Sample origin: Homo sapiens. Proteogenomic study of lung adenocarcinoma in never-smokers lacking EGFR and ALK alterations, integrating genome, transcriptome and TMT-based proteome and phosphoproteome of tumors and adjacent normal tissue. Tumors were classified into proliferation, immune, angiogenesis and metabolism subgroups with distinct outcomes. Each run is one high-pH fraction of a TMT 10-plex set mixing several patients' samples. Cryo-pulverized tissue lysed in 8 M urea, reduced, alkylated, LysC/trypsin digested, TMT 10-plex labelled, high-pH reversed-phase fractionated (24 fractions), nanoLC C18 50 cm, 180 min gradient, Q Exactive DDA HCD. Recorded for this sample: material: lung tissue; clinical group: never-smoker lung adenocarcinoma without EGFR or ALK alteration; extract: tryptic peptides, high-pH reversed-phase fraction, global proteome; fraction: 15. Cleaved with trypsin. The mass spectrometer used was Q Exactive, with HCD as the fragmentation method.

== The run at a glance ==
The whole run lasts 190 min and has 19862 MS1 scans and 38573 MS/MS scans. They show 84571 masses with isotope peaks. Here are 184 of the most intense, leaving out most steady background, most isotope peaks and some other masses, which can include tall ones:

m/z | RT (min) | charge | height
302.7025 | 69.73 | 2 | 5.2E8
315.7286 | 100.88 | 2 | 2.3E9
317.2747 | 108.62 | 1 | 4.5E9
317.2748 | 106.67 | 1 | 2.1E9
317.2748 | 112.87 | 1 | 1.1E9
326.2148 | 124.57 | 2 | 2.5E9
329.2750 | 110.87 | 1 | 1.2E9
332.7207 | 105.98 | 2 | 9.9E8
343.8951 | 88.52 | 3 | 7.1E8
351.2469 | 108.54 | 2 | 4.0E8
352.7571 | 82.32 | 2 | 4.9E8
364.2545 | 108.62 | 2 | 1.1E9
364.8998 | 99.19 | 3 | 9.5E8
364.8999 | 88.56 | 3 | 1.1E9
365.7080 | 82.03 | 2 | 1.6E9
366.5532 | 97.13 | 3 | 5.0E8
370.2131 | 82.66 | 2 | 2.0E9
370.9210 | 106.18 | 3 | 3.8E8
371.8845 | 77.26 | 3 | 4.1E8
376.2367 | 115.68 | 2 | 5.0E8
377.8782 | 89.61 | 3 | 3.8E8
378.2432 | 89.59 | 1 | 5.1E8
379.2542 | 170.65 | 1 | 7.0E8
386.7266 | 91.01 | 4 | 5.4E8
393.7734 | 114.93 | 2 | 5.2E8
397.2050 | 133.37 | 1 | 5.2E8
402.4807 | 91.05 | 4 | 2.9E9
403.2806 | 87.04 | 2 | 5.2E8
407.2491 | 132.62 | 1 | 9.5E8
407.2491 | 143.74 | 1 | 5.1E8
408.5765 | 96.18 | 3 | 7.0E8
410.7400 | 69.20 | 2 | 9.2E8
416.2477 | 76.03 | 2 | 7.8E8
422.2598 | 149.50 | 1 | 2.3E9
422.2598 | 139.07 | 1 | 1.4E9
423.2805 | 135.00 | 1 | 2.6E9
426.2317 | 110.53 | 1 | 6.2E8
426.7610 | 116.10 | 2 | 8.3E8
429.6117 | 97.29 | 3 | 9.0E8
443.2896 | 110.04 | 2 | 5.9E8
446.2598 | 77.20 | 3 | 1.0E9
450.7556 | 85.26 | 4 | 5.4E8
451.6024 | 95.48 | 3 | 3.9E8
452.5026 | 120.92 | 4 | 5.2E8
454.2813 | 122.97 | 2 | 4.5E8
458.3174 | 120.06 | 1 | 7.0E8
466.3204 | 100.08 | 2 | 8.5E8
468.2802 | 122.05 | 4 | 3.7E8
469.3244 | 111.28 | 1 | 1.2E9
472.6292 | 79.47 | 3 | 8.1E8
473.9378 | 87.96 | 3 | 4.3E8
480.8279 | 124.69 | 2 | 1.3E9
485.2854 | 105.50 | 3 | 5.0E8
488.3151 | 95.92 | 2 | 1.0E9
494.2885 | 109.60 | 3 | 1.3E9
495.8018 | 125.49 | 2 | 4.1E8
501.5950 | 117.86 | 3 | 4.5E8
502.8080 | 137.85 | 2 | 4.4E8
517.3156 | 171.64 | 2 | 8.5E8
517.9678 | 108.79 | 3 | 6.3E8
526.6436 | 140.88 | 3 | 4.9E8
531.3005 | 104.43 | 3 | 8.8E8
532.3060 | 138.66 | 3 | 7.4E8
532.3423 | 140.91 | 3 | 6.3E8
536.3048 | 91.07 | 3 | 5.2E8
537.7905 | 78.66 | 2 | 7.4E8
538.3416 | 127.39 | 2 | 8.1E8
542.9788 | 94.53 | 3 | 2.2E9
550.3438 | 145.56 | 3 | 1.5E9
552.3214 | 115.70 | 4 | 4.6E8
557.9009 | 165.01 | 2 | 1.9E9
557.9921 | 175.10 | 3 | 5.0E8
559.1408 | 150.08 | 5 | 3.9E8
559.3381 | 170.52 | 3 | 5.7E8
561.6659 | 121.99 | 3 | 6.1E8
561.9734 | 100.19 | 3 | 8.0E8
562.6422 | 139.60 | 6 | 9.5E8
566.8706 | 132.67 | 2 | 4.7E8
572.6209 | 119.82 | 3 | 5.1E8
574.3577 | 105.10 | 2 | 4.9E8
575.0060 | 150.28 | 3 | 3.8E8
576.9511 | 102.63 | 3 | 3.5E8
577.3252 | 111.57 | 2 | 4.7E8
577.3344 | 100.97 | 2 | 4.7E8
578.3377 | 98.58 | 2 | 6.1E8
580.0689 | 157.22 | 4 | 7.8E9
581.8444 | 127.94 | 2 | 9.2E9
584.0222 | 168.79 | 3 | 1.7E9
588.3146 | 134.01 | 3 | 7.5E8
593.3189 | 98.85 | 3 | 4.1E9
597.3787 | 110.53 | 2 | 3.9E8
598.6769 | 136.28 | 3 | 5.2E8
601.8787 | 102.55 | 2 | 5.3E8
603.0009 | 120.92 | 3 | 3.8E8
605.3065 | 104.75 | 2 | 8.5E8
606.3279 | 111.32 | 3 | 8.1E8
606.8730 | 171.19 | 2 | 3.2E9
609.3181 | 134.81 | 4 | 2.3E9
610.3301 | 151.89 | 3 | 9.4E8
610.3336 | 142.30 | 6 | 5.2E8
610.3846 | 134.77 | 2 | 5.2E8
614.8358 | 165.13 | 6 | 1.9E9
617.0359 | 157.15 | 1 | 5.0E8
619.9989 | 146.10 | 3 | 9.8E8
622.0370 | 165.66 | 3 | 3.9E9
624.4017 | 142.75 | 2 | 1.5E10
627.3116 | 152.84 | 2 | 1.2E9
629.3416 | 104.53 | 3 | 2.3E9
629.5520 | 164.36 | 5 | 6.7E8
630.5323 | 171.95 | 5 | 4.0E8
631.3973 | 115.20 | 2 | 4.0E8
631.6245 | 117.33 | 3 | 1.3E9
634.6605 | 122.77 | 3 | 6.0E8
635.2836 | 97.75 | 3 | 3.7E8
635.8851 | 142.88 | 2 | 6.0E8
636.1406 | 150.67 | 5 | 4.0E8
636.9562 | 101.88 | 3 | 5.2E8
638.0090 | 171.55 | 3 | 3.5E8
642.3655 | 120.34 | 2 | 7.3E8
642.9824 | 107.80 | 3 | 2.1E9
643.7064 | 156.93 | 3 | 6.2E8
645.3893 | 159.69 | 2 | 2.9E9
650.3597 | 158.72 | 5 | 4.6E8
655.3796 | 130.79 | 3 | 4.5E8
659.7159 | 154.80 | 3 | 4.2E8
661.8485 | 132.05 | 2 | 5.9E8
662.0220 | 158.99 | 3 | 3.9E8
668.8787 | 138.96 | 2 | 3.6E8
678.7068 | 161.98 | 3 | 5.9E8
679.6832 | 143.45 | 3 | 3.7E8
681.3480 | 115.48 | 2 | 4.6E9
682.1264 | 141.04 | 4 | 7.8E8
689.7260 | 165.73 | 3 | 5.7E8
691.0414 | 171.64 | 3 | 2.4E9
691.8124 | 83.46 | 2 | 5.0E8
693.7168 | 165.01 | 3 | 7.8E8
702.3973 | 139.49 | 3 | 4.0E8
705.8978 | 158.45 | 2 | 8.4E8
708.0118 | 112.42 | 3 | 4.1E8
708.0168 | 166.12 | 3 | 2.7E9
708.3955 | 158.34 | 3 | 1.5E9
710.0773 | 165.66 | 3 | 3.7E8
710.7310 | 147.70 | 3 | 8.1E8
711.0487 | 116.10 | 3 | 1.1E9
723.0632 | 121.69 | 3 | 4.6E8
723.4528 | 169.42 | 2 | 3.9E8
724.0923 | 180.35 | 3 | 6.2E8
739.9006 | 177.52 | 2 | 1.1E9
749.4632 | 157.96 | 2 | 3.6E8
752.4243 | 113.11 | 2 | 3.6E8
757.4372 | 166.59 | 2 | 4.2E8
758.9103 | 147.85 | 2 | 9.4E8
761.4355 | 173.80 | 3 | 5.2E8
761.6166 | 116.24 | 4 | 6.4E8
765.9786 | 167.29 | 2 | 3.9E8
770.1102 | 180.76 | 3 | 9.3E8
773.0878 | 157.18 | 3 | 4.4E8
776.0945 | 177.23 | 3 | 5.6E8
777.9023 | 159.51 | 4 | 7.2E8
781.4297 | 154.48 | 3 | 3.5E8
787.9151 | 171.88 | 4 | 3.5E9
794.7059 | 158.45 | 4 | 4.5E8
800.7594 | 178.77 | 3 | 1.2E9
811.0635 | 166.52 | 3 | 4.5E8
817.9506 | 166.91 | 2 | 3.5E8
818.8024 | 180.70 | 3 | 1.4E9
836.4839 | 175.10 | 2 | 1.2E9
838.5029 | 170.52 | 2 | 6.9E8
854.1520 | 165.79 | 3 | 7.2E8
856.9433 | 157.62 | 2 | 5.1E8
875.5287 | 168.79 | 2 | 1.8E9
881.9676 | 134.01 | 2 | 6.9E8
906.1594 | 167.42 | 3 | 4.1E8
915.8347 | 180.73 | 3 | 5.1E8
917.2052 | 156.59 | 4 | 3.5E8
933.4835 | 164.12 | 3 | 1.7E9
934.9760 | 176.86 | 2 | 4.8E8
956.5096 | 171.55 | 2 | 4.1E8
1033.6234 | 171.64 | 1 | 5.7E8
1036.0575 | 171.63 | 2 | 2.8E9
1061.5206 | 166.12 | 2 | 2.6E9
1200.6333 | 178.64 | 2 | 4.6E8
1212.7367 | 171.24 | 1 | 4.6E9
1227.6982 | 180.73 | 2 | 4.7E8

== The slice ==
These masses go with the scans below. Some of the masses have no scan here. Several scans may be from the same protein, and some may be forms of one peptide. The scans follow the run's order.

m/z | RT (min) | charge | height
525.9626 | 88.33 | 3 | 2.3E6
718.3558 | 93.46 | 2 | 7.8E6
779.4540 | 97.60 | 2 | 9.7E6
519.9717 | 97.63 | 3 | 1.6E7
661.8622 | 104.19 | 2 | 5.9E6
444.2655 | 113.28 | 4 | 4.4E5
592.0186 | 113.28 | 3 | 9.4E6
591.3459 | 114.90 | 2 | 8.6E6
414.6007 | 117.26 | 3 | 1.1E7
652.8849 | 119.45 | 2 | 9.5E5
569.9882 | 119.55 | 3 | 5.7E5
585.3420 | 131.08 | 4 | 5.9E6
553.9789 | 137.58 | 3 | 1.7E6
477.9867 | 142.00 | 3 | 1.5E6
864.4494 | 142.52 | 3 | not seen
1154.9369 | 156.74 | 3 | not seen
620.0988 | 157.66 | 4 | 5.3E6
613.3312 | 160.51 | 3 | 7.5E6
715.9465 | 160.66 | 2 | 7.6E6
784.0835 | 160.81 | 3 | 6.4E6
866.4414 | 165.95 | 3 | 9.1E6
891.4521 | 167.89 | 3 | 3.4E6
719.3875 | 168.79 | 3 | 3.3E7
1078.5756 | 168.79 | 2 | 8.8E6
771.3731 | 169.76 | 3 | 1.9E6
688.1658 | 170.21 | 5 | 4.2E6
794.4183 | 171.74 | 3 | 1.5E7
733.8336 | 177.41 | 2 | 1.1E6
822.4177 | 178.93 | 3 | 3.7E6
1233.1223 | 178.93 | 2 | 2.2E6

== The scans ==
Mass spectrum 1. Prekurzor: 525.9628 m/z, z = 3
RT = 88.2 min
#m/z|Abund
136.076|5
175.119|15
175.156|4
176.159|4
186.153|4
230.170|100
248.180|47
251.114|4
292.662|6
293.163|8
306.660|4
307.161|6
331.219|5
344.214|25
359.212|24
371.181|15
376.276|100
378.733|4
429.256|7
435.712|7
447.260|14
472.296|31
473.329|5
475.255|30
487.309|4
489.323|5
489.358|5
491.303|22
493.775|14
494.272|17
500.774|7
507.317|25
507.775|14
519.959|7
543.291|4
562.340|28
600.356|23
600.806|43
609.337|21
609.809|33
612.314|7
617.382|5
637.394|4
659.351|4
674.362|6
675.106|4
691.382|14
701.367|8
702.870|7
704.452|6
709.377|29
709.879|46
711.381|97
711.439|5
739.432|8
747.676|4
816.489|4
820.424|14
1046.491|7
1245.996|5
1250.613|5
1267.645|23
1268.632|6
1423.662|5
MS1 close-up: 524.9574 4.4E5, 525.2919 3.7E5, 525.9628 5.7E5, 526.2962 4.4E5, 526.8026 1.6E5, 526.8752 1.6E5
Proposed peptide: [+229.1629]-ELQREEADK[+229.1629] - 0.99
Source protein: Heterogeneous nuclear ribonucleoprotein U-like protein 1 (HNRNPUL1, Q9BUJ2)
Assigned peaks:
mz,ion
230.170,whole tag
331.219,a1+
359.212,b1+
376.276,y1+
378.733,b4++
472.296,b2+
491.303,y2+
507.775,b6++
519.959,precursor-H2O+++
543.291,b7++
562.340,y3+
600.356,b3+
600.806,b8++
609.337,y8++
674.362,y4-NH3+
691.382,y4+
739.432,b4-NH3+
820.424,y5+

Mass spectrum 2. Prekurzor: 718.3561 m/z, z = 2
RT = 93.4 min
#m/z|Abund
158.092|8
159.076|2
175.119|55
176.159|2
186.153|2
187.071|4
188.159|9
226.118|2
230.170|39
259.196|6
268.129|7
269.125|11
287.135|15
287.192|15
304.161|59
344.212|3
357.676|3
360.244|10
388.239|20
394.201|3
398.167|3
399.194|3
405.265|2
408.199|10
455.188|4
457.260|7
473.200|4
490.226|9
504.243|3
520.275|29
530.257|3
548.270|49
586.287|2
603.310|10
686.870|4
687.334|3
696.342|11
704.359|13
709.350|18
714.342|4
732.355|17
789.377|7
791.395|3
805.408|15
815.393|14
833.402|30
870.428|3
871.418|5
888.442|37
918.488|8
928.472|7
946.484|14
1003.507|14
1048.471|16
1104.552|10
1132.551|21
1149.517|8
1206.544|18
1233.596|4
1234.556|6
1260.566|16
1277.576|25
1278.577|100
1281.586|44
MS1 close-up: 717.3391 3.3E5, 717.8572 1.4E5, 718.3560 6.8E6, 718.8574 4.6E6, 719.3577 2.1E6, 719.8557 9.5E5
Proposed peptide: [+229.1629]-GTC[+57.0215]PSTLGEER - 0.99
Source protein: Probable thioesterase PNKD (PNKD, Q8N490)
Assigned peaks:
mz,ion
158.092,y1-NH3+
159.076,int GE-CO
175.119,y1+
187.071,int GE
230.170,whole tag
259.196,a1+
287.135,y2-NH3+
287.192,b1+
304.161,y2+
360.244,a2+
388.239,b2+
473.200,y4-NH3+
490.226,y4+
520.275,a3+
530.257,b3-H2O+
548.270,b3+
586.287,y5-NH3+
603.310,y5+
687.334,y6-NH3+
704.359,y6+
709.350,precursor-H2O++
714.342,b5-H2O+
732.355,b5+
791.395,y7+
805.408,a6+
815.393,b6-H2O+
833.402,b6+
870.428,y8-H2O+
871.418,y8-NH3+
888.442,y8+
918.488,a7+
928.472,b7-H2O+
946.484,b7+
1003.507,b8+
1048.471,y9+
1104.552,a9+
1132.551,b9+
1149.517,y10+

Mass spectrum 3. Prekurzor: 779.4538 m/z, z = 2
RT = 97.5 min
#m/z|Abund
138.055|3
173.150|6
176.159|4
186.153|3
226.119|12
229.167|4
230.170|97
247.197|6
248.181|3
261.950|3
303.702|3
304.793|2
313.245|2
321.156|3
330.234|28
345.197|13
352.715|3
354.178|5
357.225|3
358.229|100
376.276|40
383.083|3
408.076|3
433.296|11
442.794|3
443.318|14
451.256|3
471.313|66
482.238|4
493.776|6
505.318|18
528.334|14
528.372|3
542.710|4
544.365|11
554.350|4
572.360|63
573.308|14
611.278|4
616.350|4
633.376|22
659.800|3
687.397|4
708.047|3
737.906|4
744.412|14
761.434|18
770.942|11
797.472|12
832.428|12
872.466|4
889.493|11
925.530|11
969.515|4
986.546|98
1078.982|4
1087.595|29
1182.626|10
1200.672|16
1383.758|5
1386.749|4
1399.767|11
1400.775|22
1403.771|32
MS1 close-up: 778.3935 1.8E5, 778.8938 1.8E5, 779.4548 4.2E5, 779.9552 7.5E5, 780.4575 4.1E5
Proposed peptide: [+229.1629]-QITPQQQEK[+229.1629] - 0.99
Source protein: DNA-dependent protein kinase catalytic subunit (PRKDC, P78527)
Assigned peaks:
mz,ion
226.119,int PQ
230.170,whole tag
330.234,a1+
354.178,int PQQ
358.229,b1+
376.276,y1+
443.318,a2+
471.313,b2+
482.238,int PQQQ
493.776,y6++
505.318,y2+
544.365,a3+
554.350,b3-H2O+
572.360,b3+
611.278,int PQQQE
616.350,y3-NH3+
633.376,y3+
744.412,y4-NH3+
761.434,y4+
770.942,precursor-NH3++
797.472,b5+
872.466,y5-NH3+
889.493,y5+
925.530,b6+
969.515,y6-NH3+
986.546,y6+
1087.595,y7+
1182.626,b8+
1200.672,y8+

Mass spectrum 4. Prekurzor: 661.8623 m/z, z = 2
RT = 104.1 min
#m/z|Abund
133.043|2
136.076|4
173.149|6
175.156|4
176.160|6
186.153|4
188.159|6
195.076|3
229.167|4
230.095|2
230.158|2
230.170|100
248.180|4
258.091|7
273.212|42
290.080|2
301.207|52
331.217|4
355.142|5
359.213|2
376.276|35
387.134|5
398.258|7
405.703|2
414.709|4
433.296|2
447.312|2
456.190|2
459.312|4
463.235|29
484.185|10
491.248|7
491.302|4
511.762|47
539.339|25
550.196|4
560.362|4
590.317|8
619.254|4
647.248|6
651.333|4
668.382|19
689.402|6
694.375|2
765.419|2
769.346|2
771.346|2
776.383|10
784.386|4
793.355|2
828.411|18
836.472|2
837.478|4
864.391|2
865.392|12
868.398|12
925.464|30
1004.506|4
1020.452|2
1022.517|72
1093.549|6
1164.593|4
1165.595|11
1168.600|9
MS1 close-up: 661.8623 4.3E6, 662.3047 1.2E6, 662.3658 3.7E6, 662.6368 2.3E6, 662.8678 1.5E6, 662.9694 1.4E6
Proposed peptide: [+229.1629]-APPC[+57.0215]EYK[+229.1629] - 0.99
Source protein: DNA-dependent protein kinase catalytic subunit (PRKDC, P78527)
Assigned peaks:
mz,ion
133.043,immonium C(cam)
136.076,immonium Y
230.095,int PC[+57.0215]-CO
230.170,whole tag
258.091,int PC[+57.0215]
273.212,a1+
290.080,int C[+57.0215]E
301.207,b1+
355.142,int PPC[+57.0215]
376.276,y1+
387.134,int PC[+57.0215]E
398.258,b2+
405.703,y4-H2O++
414.709,y4++
463.235,y5++
484.185,int PPC[+57.0215]E
511.762,y6++
539.339,y2+
550.196,int PC[+57.0215]EY
647.248,int PPC[+57.0215]EY
668.382,y3+
784.386,b5+
828.411,y4+
925.464,y5+
1004.506,y6-H2O+
1022.517,y6+

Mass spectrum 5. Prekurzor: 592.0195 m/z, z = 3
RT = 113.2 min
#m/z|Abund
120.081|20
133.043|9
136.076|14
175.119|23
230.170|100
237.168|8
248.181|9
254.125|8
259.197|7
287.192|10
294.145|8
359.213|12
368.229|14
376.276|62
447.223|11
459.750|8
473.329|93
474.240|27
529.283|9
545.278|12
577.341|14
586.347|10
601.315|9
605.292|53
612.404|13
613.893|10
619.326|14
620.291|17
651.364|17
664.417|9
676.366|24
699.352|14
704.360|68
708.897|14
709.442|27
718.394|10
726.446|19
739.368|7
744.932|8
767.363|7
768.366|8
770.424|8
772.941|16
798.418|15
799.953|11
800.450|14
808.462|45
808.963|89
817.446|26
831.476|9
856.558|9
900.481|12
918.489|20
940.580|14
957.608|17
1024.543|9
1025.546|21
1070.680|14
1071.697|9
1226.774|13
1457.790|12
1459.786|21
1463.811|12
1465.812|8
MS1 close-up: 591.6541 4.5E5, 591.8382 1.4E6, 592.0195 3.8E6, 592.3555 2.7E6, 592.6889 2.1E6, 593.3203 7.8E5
Proposed peptide: [+229.1629]-GC[+57.0215]TGVITLNRPK[+229.1629] - 0.99
Source protein: 3-hydroxyisobutyryl-CoA hydrolase, mitochondrial (HIBCH, Q6NVY1)
Assigned peaks:
mz,ion
133.043,immonium C(cam)
230.170,whole tag
237.168,y2++
259.197,a1+
287.192,b1+
376.276,y1+
447.223,b2+
473.329,y2+
586.347,precursor-NH3+++
605.292,b4+
612.404,y3-NH3+
613.893,y9++
651.364,b10++
664.417,y10++
676.366,a5+
704.360,b5+
726.446,y4-NH3+
817.446,b6+
856.558,y5+
900.481,b7-H2O+
918.489,b7+
940.580,y6-NH3+
957.608,y6+
1070.680,y7+
1226.774,y9+

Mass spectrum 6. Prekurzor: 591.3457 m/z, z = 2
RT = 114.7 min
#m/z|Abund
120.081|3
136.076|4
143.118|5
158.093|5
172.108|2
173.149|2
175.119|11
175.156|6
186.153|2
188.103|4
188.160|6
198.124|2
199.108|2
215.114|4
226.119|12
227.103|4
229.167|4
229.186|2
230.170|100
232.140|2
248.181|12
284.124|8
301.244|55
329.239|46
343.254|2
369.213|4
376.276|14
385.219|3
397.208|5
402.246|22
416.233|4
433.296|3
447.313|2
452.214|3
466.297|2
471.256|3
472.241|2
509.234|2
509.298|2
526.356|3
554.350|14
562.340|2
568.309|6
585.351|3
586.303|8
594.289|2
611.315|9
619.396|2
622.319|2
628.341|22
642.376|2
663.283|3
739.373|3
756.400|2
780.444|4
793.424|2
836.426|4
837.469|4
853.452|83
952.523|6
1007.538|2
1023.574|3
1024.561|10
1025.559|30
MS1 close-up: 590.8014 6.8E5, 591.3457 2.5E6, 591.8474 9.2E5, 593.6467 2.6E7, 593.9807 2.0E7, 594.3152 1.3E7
Proposed peptide: [+229.1629]-VPQPEGLGR - 0.99
Source protein: Isoform 4 of Plectin (PLEC, Q15149-4)
Assigned peaks:
mz,ion
158.093,y1-NH3+
175.119,y1+
198.124,int PQ-CO
199.108,int PE-CO
215.114,y2-NH3+
226.119,int PQ
227.103,int PE
230.170,whole tag
232.140,y2+
284.124,int PEG
301.244,a1+
329.239,b1+
385.219,y4-NH3+
397.208,int PEGL
402.246,y4+
452.214,int PQPE
509.234,int PQPEG
526.356,a3+
554.350,b3+
611.315,y6-NH3+
622.319,int PQPEGL
628.341,y6+
739.373,y7-NH3+
756.400,y7+
780.444,b5+
836.426,y8-NH3+
837.469,b6+
853.452,y8+

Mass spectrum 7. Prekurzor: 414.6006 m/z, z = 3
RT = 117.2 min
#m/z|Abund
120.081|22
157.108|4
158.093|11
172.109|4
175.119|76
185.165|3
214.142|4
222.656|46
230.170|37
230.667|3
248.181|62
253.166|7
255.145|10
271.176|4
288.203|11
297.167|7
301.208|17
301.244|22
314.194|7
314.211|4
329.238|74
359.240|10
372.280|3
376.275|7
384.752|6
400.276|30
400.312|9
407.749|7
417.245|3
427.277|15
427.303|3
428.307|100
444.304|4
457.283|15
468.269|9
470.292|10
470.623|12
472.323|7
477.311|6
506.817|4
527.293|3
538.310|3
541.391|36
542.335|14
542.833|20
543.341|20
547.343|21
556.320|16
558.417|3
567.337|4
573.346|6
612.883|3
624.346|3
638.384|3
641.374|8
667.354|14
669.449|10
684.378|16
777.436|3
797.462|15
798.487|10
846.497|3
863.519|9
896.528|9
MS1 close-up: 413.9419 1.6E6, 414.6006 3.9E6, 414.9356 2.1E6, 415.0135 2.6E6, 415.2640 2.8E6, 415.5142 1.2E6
Proposed peptide: [+229.1629]-VVLQELRR - 0.99
Source protein: Ubiquitin-conjugating enzyme E2 variant 2 (UBE2V2, Q15819) (or a close relative)
Assigned peaks:
mz,ion
157.108,y1-H2O+
158.093,y1-NH3+
175.119,y1+
214.142,y3-NH3++
222.656,y3++
230.170,whole tag
301.244,a1+
314.194,y2-NH3+
329.238,b1+
400.312,a2+
407.749,y6++
427.277,y3-NH3+
428.307,b2+
444.304,y3+
457.283,y7++
527.293,int QELR
541.391,b3+
556.320,y4-NH3+
573.346,y4+
669.449,b4+
684.378,y5-NH3+
797.462,y6-NH3+
798.487,b5+
896.528,y7-NH3+

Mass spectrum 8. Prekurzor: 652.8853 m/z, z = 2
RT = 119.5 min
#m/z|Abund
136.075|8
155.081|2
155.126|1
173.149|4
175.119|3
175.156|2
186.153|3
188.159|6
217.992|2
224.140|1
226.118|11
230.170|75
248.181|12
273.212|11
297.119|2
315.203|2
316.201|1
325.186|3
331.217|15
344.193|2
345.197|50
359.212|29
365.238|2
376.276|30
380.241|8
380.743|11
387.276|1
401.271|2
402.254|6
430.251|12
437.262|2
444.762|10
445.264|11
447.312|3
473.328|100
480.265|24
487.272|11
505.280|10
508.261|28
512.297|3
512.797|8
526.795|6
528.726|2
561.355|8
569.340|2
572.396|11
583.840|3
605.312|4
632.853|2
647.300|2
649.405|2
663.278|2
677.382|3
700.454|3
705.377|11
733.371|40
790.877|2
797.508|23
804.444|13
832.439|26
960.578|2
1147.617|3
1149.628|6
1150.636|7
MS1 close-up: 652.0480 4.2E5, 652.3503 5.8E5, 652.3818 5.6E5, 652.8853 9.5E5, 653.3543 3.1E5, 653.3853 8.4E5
Proposed peptide: [+229.1629]-DYPQVPK[+229.1629] - 0.99
Source protein: Protein O-glucosyltransferase 1 (POGLUT1, Q8NBL1)
Assigned peaks:
mz,ion
136.075,immonium Y
226.118,int PQ
230.170,whole tag
325.186,int PQV
345.197,b1+
376.276,y1+
473.328,y2+
480.265,a2+
508.261,b2+
572.396,y3+
605.312,b3+
700.454,y4+
705.377,a4+
733.371,b4+
797.508,y5+
804.444,a5+
832.439,b5+
960.578,y6+

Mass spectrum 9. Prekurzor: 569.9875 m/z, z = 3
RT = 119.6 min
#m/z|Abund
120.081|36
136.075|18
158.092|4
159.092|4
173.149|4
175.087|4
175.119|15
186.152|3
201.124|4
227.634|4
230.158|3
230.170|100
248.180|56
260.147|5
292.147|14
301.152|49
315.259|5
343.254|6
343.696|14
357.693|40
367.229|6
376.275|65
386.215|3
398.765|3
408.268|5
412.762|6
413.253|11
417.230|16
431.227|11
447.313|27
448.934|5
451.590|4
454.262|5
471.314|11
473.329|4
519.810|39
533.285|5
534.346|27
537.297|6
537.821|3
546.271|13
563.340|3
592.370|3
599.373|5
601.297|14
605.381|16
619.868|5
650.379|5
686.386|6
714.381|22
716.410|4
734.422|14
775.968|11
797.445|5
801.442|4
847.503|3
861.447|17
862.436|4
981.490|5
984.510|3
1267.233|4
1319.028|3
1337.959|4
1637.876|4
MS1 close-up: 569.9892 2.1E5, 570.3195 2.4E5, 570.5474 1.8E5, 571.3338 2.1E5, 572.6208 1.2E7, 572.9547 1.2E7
Proposed peptide: [+229.1629]-HSM[+15.9949]LFIEASAK[+229.1629] - 0.99
Source protein: Ras-related protein Rab-18 (RAB18, Q9NP72)
Assigned peaks:
mz,ion
120.081,immonium F
227.634,b2++
230.170,whole tag
292.147,b3-H2O++
301.152,b3++
357.693,b4++
367.229,b1+
376.275,y1+
431.227,b5++
447.313,y2+
454.262,b2+
534.346,y3+
537.297,b3-CH4SO+
601.297,b3+
605.381,y4+
650.379,b4-CH4SO+
686.386,a4+
714.381,b4+
716.410,y5-H2O+
734.422,y5+
797.445,b5-CH4SO+
847.503,y6+
861.447,b5+

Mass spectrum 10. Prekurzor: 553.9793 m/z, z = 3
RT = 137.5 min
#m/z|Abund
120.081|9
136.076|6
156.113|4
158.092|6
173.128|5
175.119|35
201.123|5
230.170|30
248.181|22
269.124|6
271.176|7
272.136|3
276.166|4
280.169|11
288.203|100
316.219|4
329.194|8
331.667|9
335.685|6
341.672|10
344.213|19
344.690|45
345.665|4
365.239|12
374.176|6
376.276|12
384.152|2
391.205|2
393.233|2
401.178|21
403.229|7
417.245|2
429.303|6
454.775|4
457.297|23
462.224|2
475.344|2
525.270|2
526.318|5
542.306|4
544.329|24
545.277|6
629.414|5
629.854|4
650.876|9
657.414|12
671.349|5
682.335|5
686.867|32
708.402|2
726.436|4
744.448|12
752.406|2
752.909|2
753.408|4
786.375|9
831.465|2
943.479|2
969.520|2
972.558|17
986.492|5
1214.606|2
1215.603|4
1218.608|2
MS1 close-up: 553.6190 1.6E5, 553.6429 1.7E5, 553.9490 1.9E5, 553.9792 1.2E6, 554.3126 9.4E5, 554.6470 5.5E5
Proposed peptide: [+229.1629]-NLSLSIDERDLR - 0.99
Source protein: RNA-binding protein 12B (RBM12B, Q8IXT5)
Assigned peaks:
mz,ion
158.092,y1-NH3+
173.128,int LS-CO
175.119,y1+
201.123,int LS
230.170,whole tag
271.176,y2-NH3+
272.136,int RD
280.169,y4++
288.203,y2+
316.219,a1+
335.685,y5-H2O++
344.213,b1+
344.690,y5++
401.178,int DER
403.229,y3+
429.303,a2+
457.297,b2+
526.318,b3-H2O+
542.306,y4-NH3+
544.329,b3+
629.414,a4+
657.414,b4+
671.349,y5-NH3+
686.867,b10++
726.436,b5-H2O+
744.448,b5+
786.375,y6-NH3+
972.558,b7+
986.492,y8-NH3+

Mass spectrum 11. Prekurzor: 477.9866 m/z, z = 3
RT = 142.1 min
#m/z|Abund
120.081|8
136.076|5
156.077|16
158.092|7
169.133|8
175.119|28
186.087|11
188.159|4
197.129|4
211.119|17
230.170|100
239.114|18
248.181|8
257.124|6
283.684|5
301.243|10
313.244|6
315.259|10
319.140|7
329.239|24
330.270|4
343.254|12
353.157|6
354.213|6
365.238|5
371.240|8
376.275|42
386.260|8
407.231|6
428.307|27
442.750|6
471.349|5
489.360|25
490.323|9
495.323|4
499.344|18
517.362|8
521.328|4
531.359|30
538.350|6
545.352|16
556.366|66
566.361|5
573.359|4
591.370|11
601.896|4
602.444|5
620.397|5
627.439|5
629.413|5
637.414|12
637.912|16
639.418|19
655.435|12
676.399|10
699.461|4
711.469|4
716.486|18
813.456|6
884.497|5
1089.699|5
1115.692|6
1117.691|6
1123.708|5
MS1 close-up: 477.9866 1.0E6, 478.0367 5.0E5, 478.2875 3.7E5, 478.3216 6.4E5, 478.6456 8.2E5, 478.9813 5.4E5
Proposed peptide: [+229.1629]-IFTLK[+229.1629]PVR - 0.99
Source protein: Nucleoporin SEH1 (SEH1L, Q96EE3)
Assigned peaks:
mz,ion
120.081,immonium F
158.092,y1-NH3+
175.119,y1+
230.170,whole tag
315.259,a1+
343.254,b1+
354.213,y3-NH3+
371.240,y3+
490.323,b2+
531.359,b5++
545.352,y7++
573.359,b3-H2O+
591.370,b3+
711.469,y4-NH3+
1089.699,y7+
Likely interfering peptide: [+229.1629]-VVAGVANALAHK[+229.1629]YH, charge 4, m/z 477.79; its peaks: y1+ 156.077, y2+ 319.140, b2+ 428.307, b3+ 499.344, b4+ 556.366, b5+ 655.435, y3+ 676.399, y4+ 813.456, y5+ 884.497

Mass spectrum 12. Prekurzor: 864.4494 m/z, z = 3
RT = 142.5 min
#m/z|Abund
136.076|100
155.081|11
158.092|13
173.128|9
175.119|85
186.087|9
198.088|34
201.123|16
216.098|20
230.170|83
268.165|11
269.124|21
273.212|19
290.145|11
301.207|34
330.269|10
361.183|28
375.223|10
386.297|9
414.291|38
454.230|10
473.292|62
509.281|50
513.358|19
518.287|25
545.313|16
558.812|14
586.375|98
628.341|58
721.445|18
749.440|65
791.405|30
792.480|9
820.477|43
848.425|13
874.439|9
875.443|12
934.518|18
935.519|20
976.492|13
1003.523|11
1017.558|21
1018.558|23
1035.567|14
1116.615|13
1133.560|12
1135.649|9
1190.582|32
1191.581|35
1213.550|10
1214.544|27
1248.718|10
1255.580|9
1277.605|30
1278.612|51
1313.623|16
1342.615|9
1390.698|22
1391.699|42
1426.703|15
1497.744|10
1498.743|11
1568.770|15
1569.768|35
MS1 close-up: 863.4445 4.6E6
Proposed peptide: no reliable match

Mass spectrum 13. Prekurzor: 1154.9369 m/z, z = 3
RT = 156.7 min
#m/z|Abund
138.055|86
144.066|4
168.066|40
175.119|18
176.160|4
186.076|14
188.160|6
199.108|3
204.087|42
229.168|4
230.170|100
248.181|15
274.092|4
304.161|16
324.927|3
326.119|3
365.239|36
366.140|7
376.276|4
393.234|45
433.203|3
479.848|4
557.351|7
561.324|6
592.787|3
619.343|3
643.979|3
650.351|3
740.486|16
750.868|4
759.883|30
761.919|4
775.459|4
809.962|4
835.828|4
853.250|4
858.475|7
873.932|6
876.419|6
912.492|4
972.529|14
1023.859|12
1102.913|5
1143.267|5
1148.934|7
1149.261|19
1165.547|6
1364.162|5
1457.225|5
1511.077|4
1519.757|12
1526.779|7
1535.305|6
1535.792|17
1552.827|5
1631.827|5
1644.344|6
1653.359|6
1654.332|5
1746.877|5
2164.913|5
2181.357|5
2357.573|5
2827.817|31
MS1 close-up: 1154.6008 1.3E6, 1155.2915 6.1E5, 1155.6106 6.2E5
Proposed peptide: [+229.1629]-YPALTK[+229.1629]PENQDIDWTLLEGETREER at M+1 - 0.90
Source protein: Plastin-3 (PLS3, P13797)
Assigned peaks:
mz,ion
175.119,y1+
230.170,whole tag
304.161,y2+
365.239,a1+
393.234,b1+
433.203,y3+
561.324,b3+
740.486,int PALTK[+229.1629]
750.868,y12-H2O++
759.883,y12++
775.459,b5+
858.475,b11++
873.932,y14++
876.419,y7+
972.529,b13++
1023.859,y24+++
1148.934,precursor-NH3+++
1149.261,precursor-NH3+++ 13C
1165.547,y19++
1526.779,y24-NH3++
1535.305,y24++
1644.344,b24++
1746.877,y14+

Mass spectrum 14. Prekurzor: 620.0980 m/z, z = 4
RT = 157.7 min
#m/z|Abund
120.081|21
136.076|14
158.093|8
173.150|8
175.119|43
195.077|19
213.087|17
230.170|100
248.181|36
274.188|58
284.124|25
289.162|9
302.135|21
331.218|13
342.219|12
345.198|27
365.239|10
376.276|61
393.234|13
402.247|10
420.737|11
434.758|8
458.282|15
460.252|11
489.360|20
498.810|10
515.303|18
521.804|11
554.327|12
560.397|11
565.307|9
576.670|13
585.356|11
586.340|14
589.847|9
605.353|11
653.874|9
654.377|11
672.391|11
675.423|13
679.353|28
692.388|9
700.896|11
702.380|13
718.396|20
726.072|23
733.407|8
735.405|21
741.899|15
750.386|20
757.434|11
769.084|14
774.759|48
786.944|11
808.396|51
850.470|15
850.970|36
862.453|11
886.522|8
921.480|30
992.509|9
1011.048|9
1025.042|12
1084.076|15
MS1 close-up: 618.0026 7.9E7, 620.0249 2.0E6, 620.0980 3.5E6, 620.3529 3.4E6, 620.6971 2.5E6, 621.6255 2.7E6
Proposed peptide: [+229.1629]-YLEDK[+229.1629]AQELARLEGEVR - 0.99
Source protein: Laminin subunit beta-1 (LAMB1, P07942)
Assigned peaks:
mz,ion
136.076,immonium Y
158.093,y1-NH3+
175.119,y1+
230.170,whole tag
274.188,y2+
365.239,a1+
393.234,b1+
420.737,y7-H2O++
460.252,y4+
521.804,y9++
554.327,b5++
576.670,y13+++
589.847,b6++
653.874,b7++
654.377,b7++ 13C
672.391,int DK[+229.1629]AQ
692.388,b14+++
702.380,y6+
718.396,b8++
735.405,b15+++
750.386,b4+

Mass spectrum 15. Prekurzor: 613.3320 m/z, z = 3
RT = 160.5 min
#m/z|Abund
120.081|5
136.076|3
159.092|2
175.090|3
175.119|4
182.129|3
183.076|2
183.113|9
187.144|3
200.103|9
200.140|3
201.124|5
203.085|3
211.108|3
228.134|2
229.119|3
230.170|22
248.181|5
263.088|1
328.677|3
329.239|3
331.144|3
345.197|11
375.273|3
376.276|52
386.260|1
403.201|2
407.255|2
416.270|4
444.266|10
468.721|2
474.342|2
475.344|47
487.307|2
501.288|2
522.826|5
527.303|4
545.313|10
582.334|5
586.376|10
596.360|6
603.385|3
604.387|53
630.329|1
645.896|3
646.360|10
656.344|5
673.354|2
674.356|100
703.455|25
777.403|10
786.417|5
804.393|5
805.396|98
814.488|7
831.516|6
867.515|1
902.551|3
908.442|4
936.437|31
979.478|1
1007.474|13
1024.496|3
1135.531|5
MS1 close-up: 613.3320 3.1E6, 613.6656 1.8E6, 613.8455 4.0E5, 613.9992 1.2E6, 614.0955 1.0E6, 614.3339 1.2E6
Proposed peptide: [+229.1629]-DVTEMMAQVEVK[+229.1629] - 0.99
Source protein: Laminin subunit beta-1 (LAMB1, P07942)
Assigned peaks:
mz,ion
175.090,int MA-CO
183.113,int VT-H2O
200.103,int AQ
200.140,int QV-CO
201.124,int VT
203.085,int MA
211.108,int VE-H2O
228.134,int QV
229.119,int VE
230.170,whole tag
263.088,int MM
331.144,int MAQ
345.197,b1+
376.276,y1+
407.255,y5-H2O++
416.270,a2+
444.266,b2+
475.344,y2+
527.303,b3-H2O+
545.313,b3+
586.376,y3-H2O+
604.387,y3+
646.360,a4+
656.344,b4-H2O+
674.356,b4+
703.455,y4+
777.403,a5+
805.396,b5+
814.488,y5-NH3+
831.516,y5+
902.551,y6+
908.442,a6+
936.437,b6+
979.478,a7+
1007.474,b7+
1135.531,b8+

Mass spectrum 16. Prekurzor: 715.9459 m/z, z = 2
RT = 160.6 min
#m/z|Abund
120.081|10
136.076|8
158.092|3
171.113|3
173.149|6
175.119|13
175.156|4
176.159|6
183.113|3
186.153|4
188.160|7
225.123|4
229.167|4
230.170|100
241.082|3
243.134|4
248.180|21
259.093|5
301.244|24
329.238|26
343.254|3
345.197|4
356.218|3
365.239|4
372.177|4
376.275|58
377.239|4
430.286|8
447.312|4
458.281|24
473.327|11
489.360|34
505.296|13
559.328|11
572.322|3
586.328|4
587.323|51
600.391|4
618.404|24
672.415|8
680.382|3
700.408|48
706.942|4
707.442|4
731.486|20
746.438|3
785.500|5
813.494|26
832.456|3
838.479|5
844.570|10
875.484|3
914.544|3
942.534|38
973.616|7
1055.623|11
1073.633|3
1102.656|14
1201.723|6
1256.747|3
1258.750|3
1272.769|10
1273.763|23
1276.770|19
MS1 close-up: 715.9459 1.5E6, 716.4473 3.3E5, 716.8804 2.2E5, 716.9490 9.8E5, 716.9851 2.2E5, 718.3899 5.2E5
Proposed peptide: [+229.1629]-VEELIEIK[+229.1629] - 0.99
Source protein: Glomulin (GLMN, Q92990)
Assigned peaks:
mz,ion
225.123,int EL-H2O
230.170,whole tag
241.082,int EE-H2O
243.134,int EL
259.093,int EE
301.244,a1+
329.238,b1+
356.218,int ELI
372.177,int EEL
376.275,y1+
430.286,a2+
458.281,b2+
489.360,y2+
559.328,a3+
587.323,b3+
600.391,y3-H2O+
618.404,y3+
672.415,a4+
700.408,b4+
706.942,precursor-H2O++
707.442,precursor-H2O++ 13C
731.486,y4+
785.500,a5+
813.494,b5+
844.570,y5+
914.544,a6+
942.534,b6+
973.616,y6+
1055.623,b7+
1102.656,y7+

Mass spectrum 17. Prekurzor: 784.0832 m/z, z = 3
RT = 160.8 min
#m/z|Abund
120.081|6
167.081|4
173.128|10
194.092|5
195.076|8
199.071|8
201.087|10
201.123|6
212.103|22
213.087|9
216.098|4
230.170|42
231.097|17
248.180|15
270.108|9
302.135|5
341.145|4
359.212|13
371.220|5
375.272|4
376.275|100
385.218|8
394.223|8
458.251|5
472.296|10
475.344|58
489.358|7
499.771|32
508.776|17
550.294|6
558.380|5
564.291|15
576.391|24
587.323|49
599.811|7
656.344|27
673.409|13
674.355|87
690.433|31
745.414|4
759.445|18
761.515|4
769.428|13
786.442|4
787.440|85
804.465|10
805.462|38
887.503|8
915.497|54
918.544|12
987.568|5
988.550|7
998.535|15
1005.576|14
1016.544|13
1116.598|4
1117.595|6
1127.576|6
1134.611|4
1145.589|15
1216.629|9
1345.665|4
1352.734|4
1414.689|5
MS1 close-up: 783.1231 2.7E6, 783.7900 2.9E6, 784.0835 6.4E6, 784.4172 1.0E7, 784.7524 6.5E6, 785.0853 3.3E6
Proposed peptide: [+229.1629]-ELDSLQTEAESLDNTVK[+229.1629] - 0.99
Source protein: Laminin subunit beta-1 (LAMB1, P07942)
Assigned peaks:
mz,ion
173.128,int SL-CO
201.087,int EA
201.123,int SL
213.087,int TE-H2O
216.098,int NT
230.170,whole tag
231.097,int TE
302.135,int TEA
359.212,b1+
376.275,y1+
472.296,b2+
475.344,y2+
558.380,y3-H2O+
576.391,y3+
587.323,b3+
656.344,b4-H2O+
673.409,y4-NH3+
674.355,b4+
690.433,y4+
759.445,a5+
769.428,b5-H2O+
787.440,b5+
805.462,y5+
887.503,a6+
915.497,b6+
918.544,y6+
987.568,y7-H2O+
988.550,y7-NH3+
998.535,b7-H2O+
1005.576,y7+
1016.544,b7+
1117.595,y8-NH3+
1127.576,b8-H2O+
1134.611,y8+
1145.589,b8+
1216.629,b9+
1345.665,b10+
1414.689,b11-H2O+

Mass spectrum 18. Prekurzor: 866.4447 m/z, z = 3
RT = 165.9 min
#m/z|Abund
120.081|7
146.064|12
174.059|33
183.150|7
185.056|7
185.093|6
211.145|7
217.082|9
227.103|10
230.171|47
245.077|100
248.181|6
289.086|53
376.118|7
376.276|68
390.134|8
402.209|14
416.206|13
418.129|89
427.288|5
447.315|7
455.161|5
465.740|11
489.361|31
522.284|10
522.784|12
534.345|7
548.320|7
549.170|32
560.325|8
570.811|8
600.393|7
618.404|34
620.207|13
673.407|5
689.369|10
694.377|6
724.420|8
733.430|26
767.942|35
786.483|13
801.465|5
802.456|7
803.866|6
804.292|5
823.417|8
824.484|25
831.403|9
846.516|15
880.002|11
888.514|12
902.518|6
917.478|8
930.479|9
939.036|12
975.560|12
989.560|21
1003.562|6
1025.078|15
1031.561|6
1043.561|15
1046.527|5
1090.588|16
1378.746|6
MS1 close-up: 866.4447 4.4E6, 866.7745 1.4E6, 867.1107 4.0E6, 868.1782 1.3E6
Proposed peptide: [+42.0106]-MDEMATTQISK[+229.1629]DELDELK[+229.1629] - 0.99
Source protein: Plastin-3 (PLS3, P13797)
Assigned peaks:
mz,ion
146.064,a1+
174.059,b1+
217.082,int DE-CO
230.171,whole tag
245.077,int DE
289.086,b2+
376.118,int DEM
376.276,y1+
390.134,a3+
418.129,b3+
489.361,y2+
549.170,b4+
560.325,int SK[+229.1629]D
600.393,y3-H2O+
618.404,y3+
620.207,b5+
673.407,int ISK[+229.1629]D
689.369,int SK[+229.1629]DE
724.420,y8++
733.430,y4+
767.942,y9++
804.292,b7-H2O+
824.484,y10++
846.516,y5+
880.002,y11-NH3++
888.514,y11++
939.036,y12++
975.560,y6+
989.560,y13++
1025.078,y14++
1090.588,y7+

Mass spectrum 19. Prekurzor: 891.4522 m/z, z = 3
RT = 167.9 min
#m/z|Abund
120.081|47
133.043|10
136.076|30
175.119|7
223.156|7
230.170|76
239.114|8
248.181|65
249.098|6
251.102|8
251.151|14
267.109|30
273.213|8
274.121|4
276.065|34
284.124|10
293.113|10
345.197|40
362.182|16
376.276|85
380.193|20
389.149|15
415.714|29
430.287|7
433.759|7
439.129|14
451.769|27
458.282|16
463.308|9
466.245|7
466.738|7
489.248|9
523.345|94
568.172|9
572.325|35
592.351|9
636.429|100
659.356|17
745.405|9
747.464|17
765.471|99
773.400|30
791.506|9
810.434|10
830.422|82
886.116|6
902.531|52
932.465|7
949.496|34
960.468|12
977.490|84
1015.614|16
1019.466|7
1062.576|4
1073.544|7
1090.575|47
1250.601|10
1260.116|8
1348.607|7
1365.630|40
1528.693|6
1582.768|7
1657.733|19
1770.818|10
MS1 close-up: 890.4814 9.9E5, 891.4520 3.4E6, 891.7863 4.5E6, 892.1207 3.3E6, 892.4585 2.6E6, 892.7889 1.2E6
Proposed peptide: [+229.1629]-DLNSNGFIC[+57.0215]DYELHELFK[+229.1629] - 0.99
Source protein: Plastin-3 (PLS3, P13797)
Assigned peaks:
mz,ion
120.081,immonium F
133.043,immonium C(cam)
136.076,immonium Y
223.156,int LH-CO
230.170,whole tag
239.114,int HE-CO
249.098,int HE-H2O
251.151,int LH
267.109,int HE
274.121,int IC[+57.0215]
276.065,int C[+57.0215]D
293.113,int YE
345.197,b1+
362.182,int ELH-H2O
376.276,y1+
380.193,int ELH
389.149,int IC[+57.0215]D
430.287,a2+
439.129,int C[+57.0215]DY
451.769,y5++
458.282,b2+
523.345,y2+
568.172,int C[+57.0215]DYE
572.325,b3+
636.429,y3+
659.356,b4+
745.405,a5+
747.464,y4-H2O+
765.471,y4+
773.400,b5+
830.422,b6+
902.531,y5+
949.496,a7+
960.468,b7-NH3+
977.490,b7+
1015.614,y6+
1062.576,a8+
1073.544,b8-NH3+
1090.575,b8+
1250.601,b9+
1348.607,b10-NH3+
1365.630,b10+
1528.693,b11+
1582.768,y10+
1657.733,b12+
1770.818,b13+

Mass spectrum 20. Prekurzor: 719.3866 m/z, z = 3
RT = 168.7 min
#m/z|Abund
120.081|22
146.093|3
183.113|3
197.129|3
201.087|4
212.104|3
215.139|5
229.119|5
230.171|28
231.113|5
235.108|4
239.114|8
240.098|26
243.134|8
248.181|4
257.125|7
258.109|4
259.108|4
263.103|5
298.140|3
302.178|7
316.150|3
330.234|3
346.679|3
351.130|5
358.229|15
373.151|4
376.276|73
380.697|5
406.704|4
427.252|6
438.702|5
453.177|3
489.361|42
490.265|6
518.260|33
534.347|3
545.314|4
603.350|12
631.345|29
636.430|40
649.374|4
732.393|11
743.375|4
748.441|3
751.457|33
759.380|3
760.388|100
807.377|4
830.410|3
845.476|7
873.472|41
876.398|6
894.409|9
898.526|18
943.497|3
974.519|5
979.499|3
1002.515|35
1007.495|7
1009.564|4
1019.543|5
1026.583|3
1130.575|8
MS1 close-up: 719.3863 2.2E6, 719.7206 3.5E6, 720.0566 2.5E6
Proposed peptide: [+229.1629]-QC[+57.0215]IELEQQFDFLK[+229.1629] - 0.99
Source protein: Dr1-associated corepressor (DRAP1, Q14919)
Assigned peaks:
mz,ion
120.081,immonium F
215.139,int IE-CO
230.171,whole tag
235.108,int FD-CO
240.098,int EQ-H2O
243.134,int IE
257.125,int QQ
258.109,int EQ
263.103,int FD
330.234,a1+
358.229,b1+
376.276,y1+
489.361,y2+
490.265,a2+
518.260,b2+
603.350,a3+
631.345,b3+
636.430,y3+
732.393,a4+
751.457,y4+
760.388,b4+
845.476,a5+
873.472,b5+
898.526,y5+
974.519,a6+
1002.515,b6+
1009.564,y6-NH3+
1026.583,y6+
1130.575,b7+

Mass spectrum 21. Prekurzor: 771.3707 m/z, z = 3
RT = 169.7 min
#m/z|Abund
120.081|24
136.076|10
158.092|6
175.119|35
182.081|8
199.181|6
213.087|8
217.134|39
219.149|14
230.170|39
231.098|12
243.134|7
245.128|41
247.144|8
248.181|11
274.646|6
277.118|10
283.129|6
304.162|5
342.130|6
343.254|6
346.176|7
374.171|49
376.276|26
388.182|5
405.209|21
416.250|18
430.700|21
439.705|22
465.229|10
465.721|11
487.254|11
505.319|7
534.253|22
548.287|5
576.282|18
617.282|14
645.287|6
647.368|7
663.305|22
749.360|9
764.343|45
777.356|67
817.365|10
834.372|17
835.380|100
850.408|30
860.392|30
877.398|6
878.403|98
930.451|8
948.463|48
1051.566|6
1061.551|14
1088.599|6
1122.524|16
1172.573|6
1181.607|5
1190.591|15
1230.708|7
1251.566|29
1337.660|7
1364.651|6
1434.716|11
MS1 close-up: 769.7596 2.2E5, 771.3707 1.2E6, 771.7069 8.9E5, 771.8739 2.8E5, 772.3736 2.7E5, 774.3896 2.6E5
Proposed peptide: [+229.1629]-WC[+57.0215]SNTPFELIATEETER - 0.99
Source protein: Maturin (MTURN, Q8N3F0)
Assigned peaks:
mz,ion
120.081,immonium F
158.092,y1-NH3+
175.119,y1+
213.087,int TE-H2O
217.134,int PF-CO
230.170,whole tag
231.098,int TE
243.134,int EL
245.128,int PF
277.118,int FE
304.162,y2+
346.176,int TPF
374.171,int PFE
388.182,y3-NH3+
405.209,y3+
416.250,b1+
487.254,int PFEL
534.253,y4+
548.287,a2+
576.282,b2+
645.287,y5-H2O+
749.360,a4+
764.343,y6+
777.356,b4+
817.365,y7-H2O+
835.380,y7+
850.408,a5+
860.392,b5-H2O+
878.403,b5+
930.451,y8-H2O+
948.463,y8+
1061.551,y9+
1122.524,b7+
1172.573,y10-H2O+
1190.591,y10+
1251.566,b8+
1337.660,y11+
1364.651,b9+
1434.716,y12+

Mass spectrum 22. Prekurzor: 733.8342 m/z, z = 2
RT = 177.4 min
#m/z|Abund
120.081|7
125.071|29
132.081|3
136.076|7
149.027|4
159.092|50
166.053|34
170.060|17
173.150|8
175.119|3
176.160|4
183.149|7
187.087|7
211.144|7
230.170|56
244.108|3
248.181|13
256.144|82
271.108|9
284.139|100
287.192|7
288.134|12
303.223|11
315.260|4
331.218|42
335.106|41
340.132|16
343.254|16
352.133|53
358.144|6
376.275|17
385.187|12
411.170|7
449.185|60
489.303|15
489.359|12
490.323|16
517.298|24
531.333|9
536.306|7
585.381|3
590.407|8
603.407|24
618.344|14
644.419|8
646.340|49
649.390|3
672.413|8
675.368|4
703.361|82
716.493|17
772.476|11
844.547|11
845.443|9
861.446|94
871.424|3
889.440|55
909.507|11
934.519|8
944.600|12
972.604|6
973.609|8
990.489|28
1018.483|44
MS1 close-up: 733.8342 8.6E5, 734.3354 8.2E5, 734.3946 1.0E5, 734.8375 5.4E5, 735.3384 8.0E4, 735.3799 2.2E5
Proposed peptide: [+229.1629]-TWEGWEPWM[+15.9949] - 0.99
Source protein: DNA-dependent protein kinase catalytic subunit (PRKDC, P78527)
Assigned peaks:
mz,ion
159.092,immonium W
166.053,y1+
230.170,whole tag
288.134,y2-CH4SO+
303.223,a1+
331.218,b1+
352.133,y2+
385.187,y3-CH4SO+
449.185,y3+
489.303,a2+
517.298,b2+
618.344,a3+
646.340,b3+
675.368,a4+
703.361,b4+
861.446,a5+
871.424,b5-H2O+
889.440,b5+
990.489,a6+
1018.483,b6+

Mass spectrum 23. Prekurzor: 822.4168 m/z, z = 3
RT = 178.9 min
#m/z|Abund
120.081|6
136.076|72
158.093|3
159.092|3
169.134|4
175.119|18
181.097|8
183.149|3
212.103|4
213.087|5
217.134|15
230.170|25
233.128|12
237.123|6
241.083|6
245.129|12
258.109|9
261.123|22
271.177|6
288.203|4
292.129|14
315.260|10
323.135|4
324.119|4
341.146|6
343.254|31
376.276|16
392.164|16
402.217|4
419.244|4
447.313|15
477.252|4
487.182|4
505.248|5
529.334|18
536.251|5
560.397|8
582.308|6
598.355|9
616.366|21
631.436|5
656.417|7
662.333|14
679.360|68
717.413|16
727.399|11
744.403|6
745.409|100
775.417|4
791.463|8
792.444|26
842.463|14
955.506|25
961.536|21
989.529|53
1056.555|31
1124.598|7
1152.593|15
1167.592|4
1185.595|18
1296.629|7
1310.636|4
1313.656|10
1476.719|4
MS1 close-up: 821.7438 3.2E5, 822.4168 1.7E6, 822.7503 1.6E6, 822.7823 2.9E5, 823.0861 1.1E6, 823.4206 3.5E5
Proposed peptide: [+229.1629]-IWSEPFYQETYLPYMIR - 0.99
Source protein: DNA-dependent protein kinase catalytic subunit (PRKDC, P78527)
Assigned peaks:
mz,ion
120.081,immonium F
136.076,immonium Y
158.093,y1-NH3+
159.092,immonium W
175.119,y1+
217.134,int PF-CO
230.170,whole tag
233.128,int PY-CO
245.129,int PF
258.109,int QE
261.123,int PY
271.177,y2-NH3+
288.203,y2+
292.129,int YQ
315.260,a1+
343.254,b1+
392.164,int PYM
402.217,y3-NH3+
419.244,y3+
505.248,int LPYM
529.334,b2+
536.251,int PFYQ
582.308,y4+
598.355,b3-H2O+
616.366,b3+
662.333,y5-NH3+
679.360,y5+
717.413,a4+
727.399,b4-H2O+
745.409,b4+
775.417,y6-NH3+
792.444,y6+
842.463,b5+
955.506,y7+
961.536,a6+
989.529,b6+
1056.555,y8+
1124.598,a7+
1152.593,b7+
1167.592,y9-H2O+
1185.595,y9+
1296.629,y10-NH3+
1313.656,y10+
1476.719,y11+

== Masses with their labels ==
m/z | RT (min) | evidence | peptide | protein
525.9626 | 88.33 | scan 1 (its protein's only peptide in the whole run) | [+229.1629]-ELQREEADK[+229.1629] | HNRNPUL1 (rests on one peptide)
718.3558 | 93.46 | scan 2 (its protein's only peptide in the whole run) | [+229.1629]-GTC[+57.0215]PSTLGEER | PNKD (rests on one peptide)
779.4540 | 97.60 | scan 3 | [+229.1629]-QITPQQQEK[+229.1629] | PRKDC
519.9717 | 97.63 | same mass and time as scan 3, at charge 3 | [+229.1629]-QITPQQQEK[+229.1629] | PRKDC
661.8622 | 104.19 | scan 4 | [+229.1629]-APPC[+57.0215]EYK[+229.1629] | PRKDC
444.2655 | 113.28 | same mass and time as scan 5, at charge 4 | [+229.1629]-GC[+57.0215]TGVITLNRPK[+229.1629] | HIBCH
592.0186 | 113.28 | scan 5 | [+229.1629]-GC[+57.0215]TGVITLNRPK[+229.1629] | HIBCH
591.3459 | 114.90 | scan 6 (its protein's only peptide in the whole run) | [+229.1629]-VPQPEGLGR | PLEC (rests on one peptide)
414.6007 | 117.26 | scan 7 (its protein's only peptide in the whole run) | [+229.1629]-VVLQELRR | UBE2V2 (or a close relative) (rests on one peptide)
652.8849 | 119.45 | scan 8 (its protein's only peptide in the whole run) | [+229.1629]-DYPQVPK[+229.1629] | POGLUT1 (rests on one peptide)
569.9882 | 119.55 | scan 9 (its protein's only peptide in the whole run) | [+229.1629]-HSM[+15.9949]LFIEASAK[+229.1629] | RAB18 (rests on one peptide)
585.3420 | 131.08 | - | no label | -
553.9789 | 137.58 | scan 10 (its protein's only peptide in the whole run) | [+229.1629]-NLSLSIDERDLR | RBM12B (rests on one peptide)
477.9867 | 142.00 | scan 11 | [+229.1629]-IFTLK[+229.1629]PVR | SEH1L
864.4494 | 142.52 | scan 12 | no label | -
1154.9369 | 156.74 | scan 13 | [+229.1629]-YPALTK[+229.1629]PENQDIDWTLLEGETREER at M+1 | PLS3
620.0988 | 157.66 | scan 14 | [+229.1629]-YLEDK[+229.1629]AQELARLEGEVR | LAMB1
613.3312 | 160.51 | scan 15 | [+229.1629]-DVTEMMAQVEVK[+229.1629] | LAMB1
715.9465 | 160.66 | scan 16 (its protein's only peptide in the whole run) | [+229.1629]-VEELIEIK[+229.1629] | GLMN (rests on one peptide)
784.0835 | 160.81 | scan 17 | [+229.1629]-ELDSLQTEAESLDNTVK[+229.1629] | LAMB1
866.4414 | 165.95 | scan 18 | [+42.0106]-MDEMATTQISK[+229.1629]DELDELK[+229.1629] | PLS3
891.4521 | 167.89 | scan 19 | [+229.1629]-DLNSNGFIC[+57.0215]DYELHELFK[+229.1629] | PLS3
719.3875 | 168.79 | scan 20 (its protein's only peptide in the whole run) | [+229.1629]-QC[+57.0215]IELEQQFDFLK[+229.1629] | DRAP1 (rests on one peptide)
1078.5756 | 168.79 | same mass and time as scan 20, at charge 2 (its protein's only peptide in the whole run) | [+229.1629]-QC[+57.0215]IELEQQFDFLK[+229.1629] | DRAP1 (rests on one peptide)
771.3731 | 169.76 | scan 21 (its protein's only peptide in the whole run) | [+229.1629]-WC[+57.0215]SNTPFELIATEETER | MTURN (rests on one peptide)
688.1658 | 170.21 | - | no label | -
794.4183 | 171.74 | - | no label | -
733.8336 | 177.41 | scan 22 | [+229.1629]-TWEGWEPWM[+15.9949] | PRKDC
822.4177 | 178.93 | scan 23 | [+229.1629]-IWSEPFYQETYLPYMIR | PRKDC
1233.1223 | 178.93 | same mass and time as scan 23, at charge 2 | [+229.1629]-IWSEPFYQETYLPYMIR | PRKDC

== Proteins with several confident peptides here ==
- Scans 3, 4, 22 and 23: 4 peptides of DNA-dependent protein kinase catalytic subunit (PRKDC, P78527). These scans cover residues 1043-1051, 3030-3046, 3834-3840 and 4120-4128 of its 4128 residues.
- Scans 13, 18 and 19: 3 peptides of Plastin-3 (PLS3, P13797). These scans cover residues 1-18, 25-42 and 377-401 of its 630 residues.
- Scans 14, 15 and 17: 3 peptides of Laminin subunit beta-1 (LAMB1, P07942). These scans cover residues 1259-1270, 1284-1300 and 1753-1769 of its 1786 residues.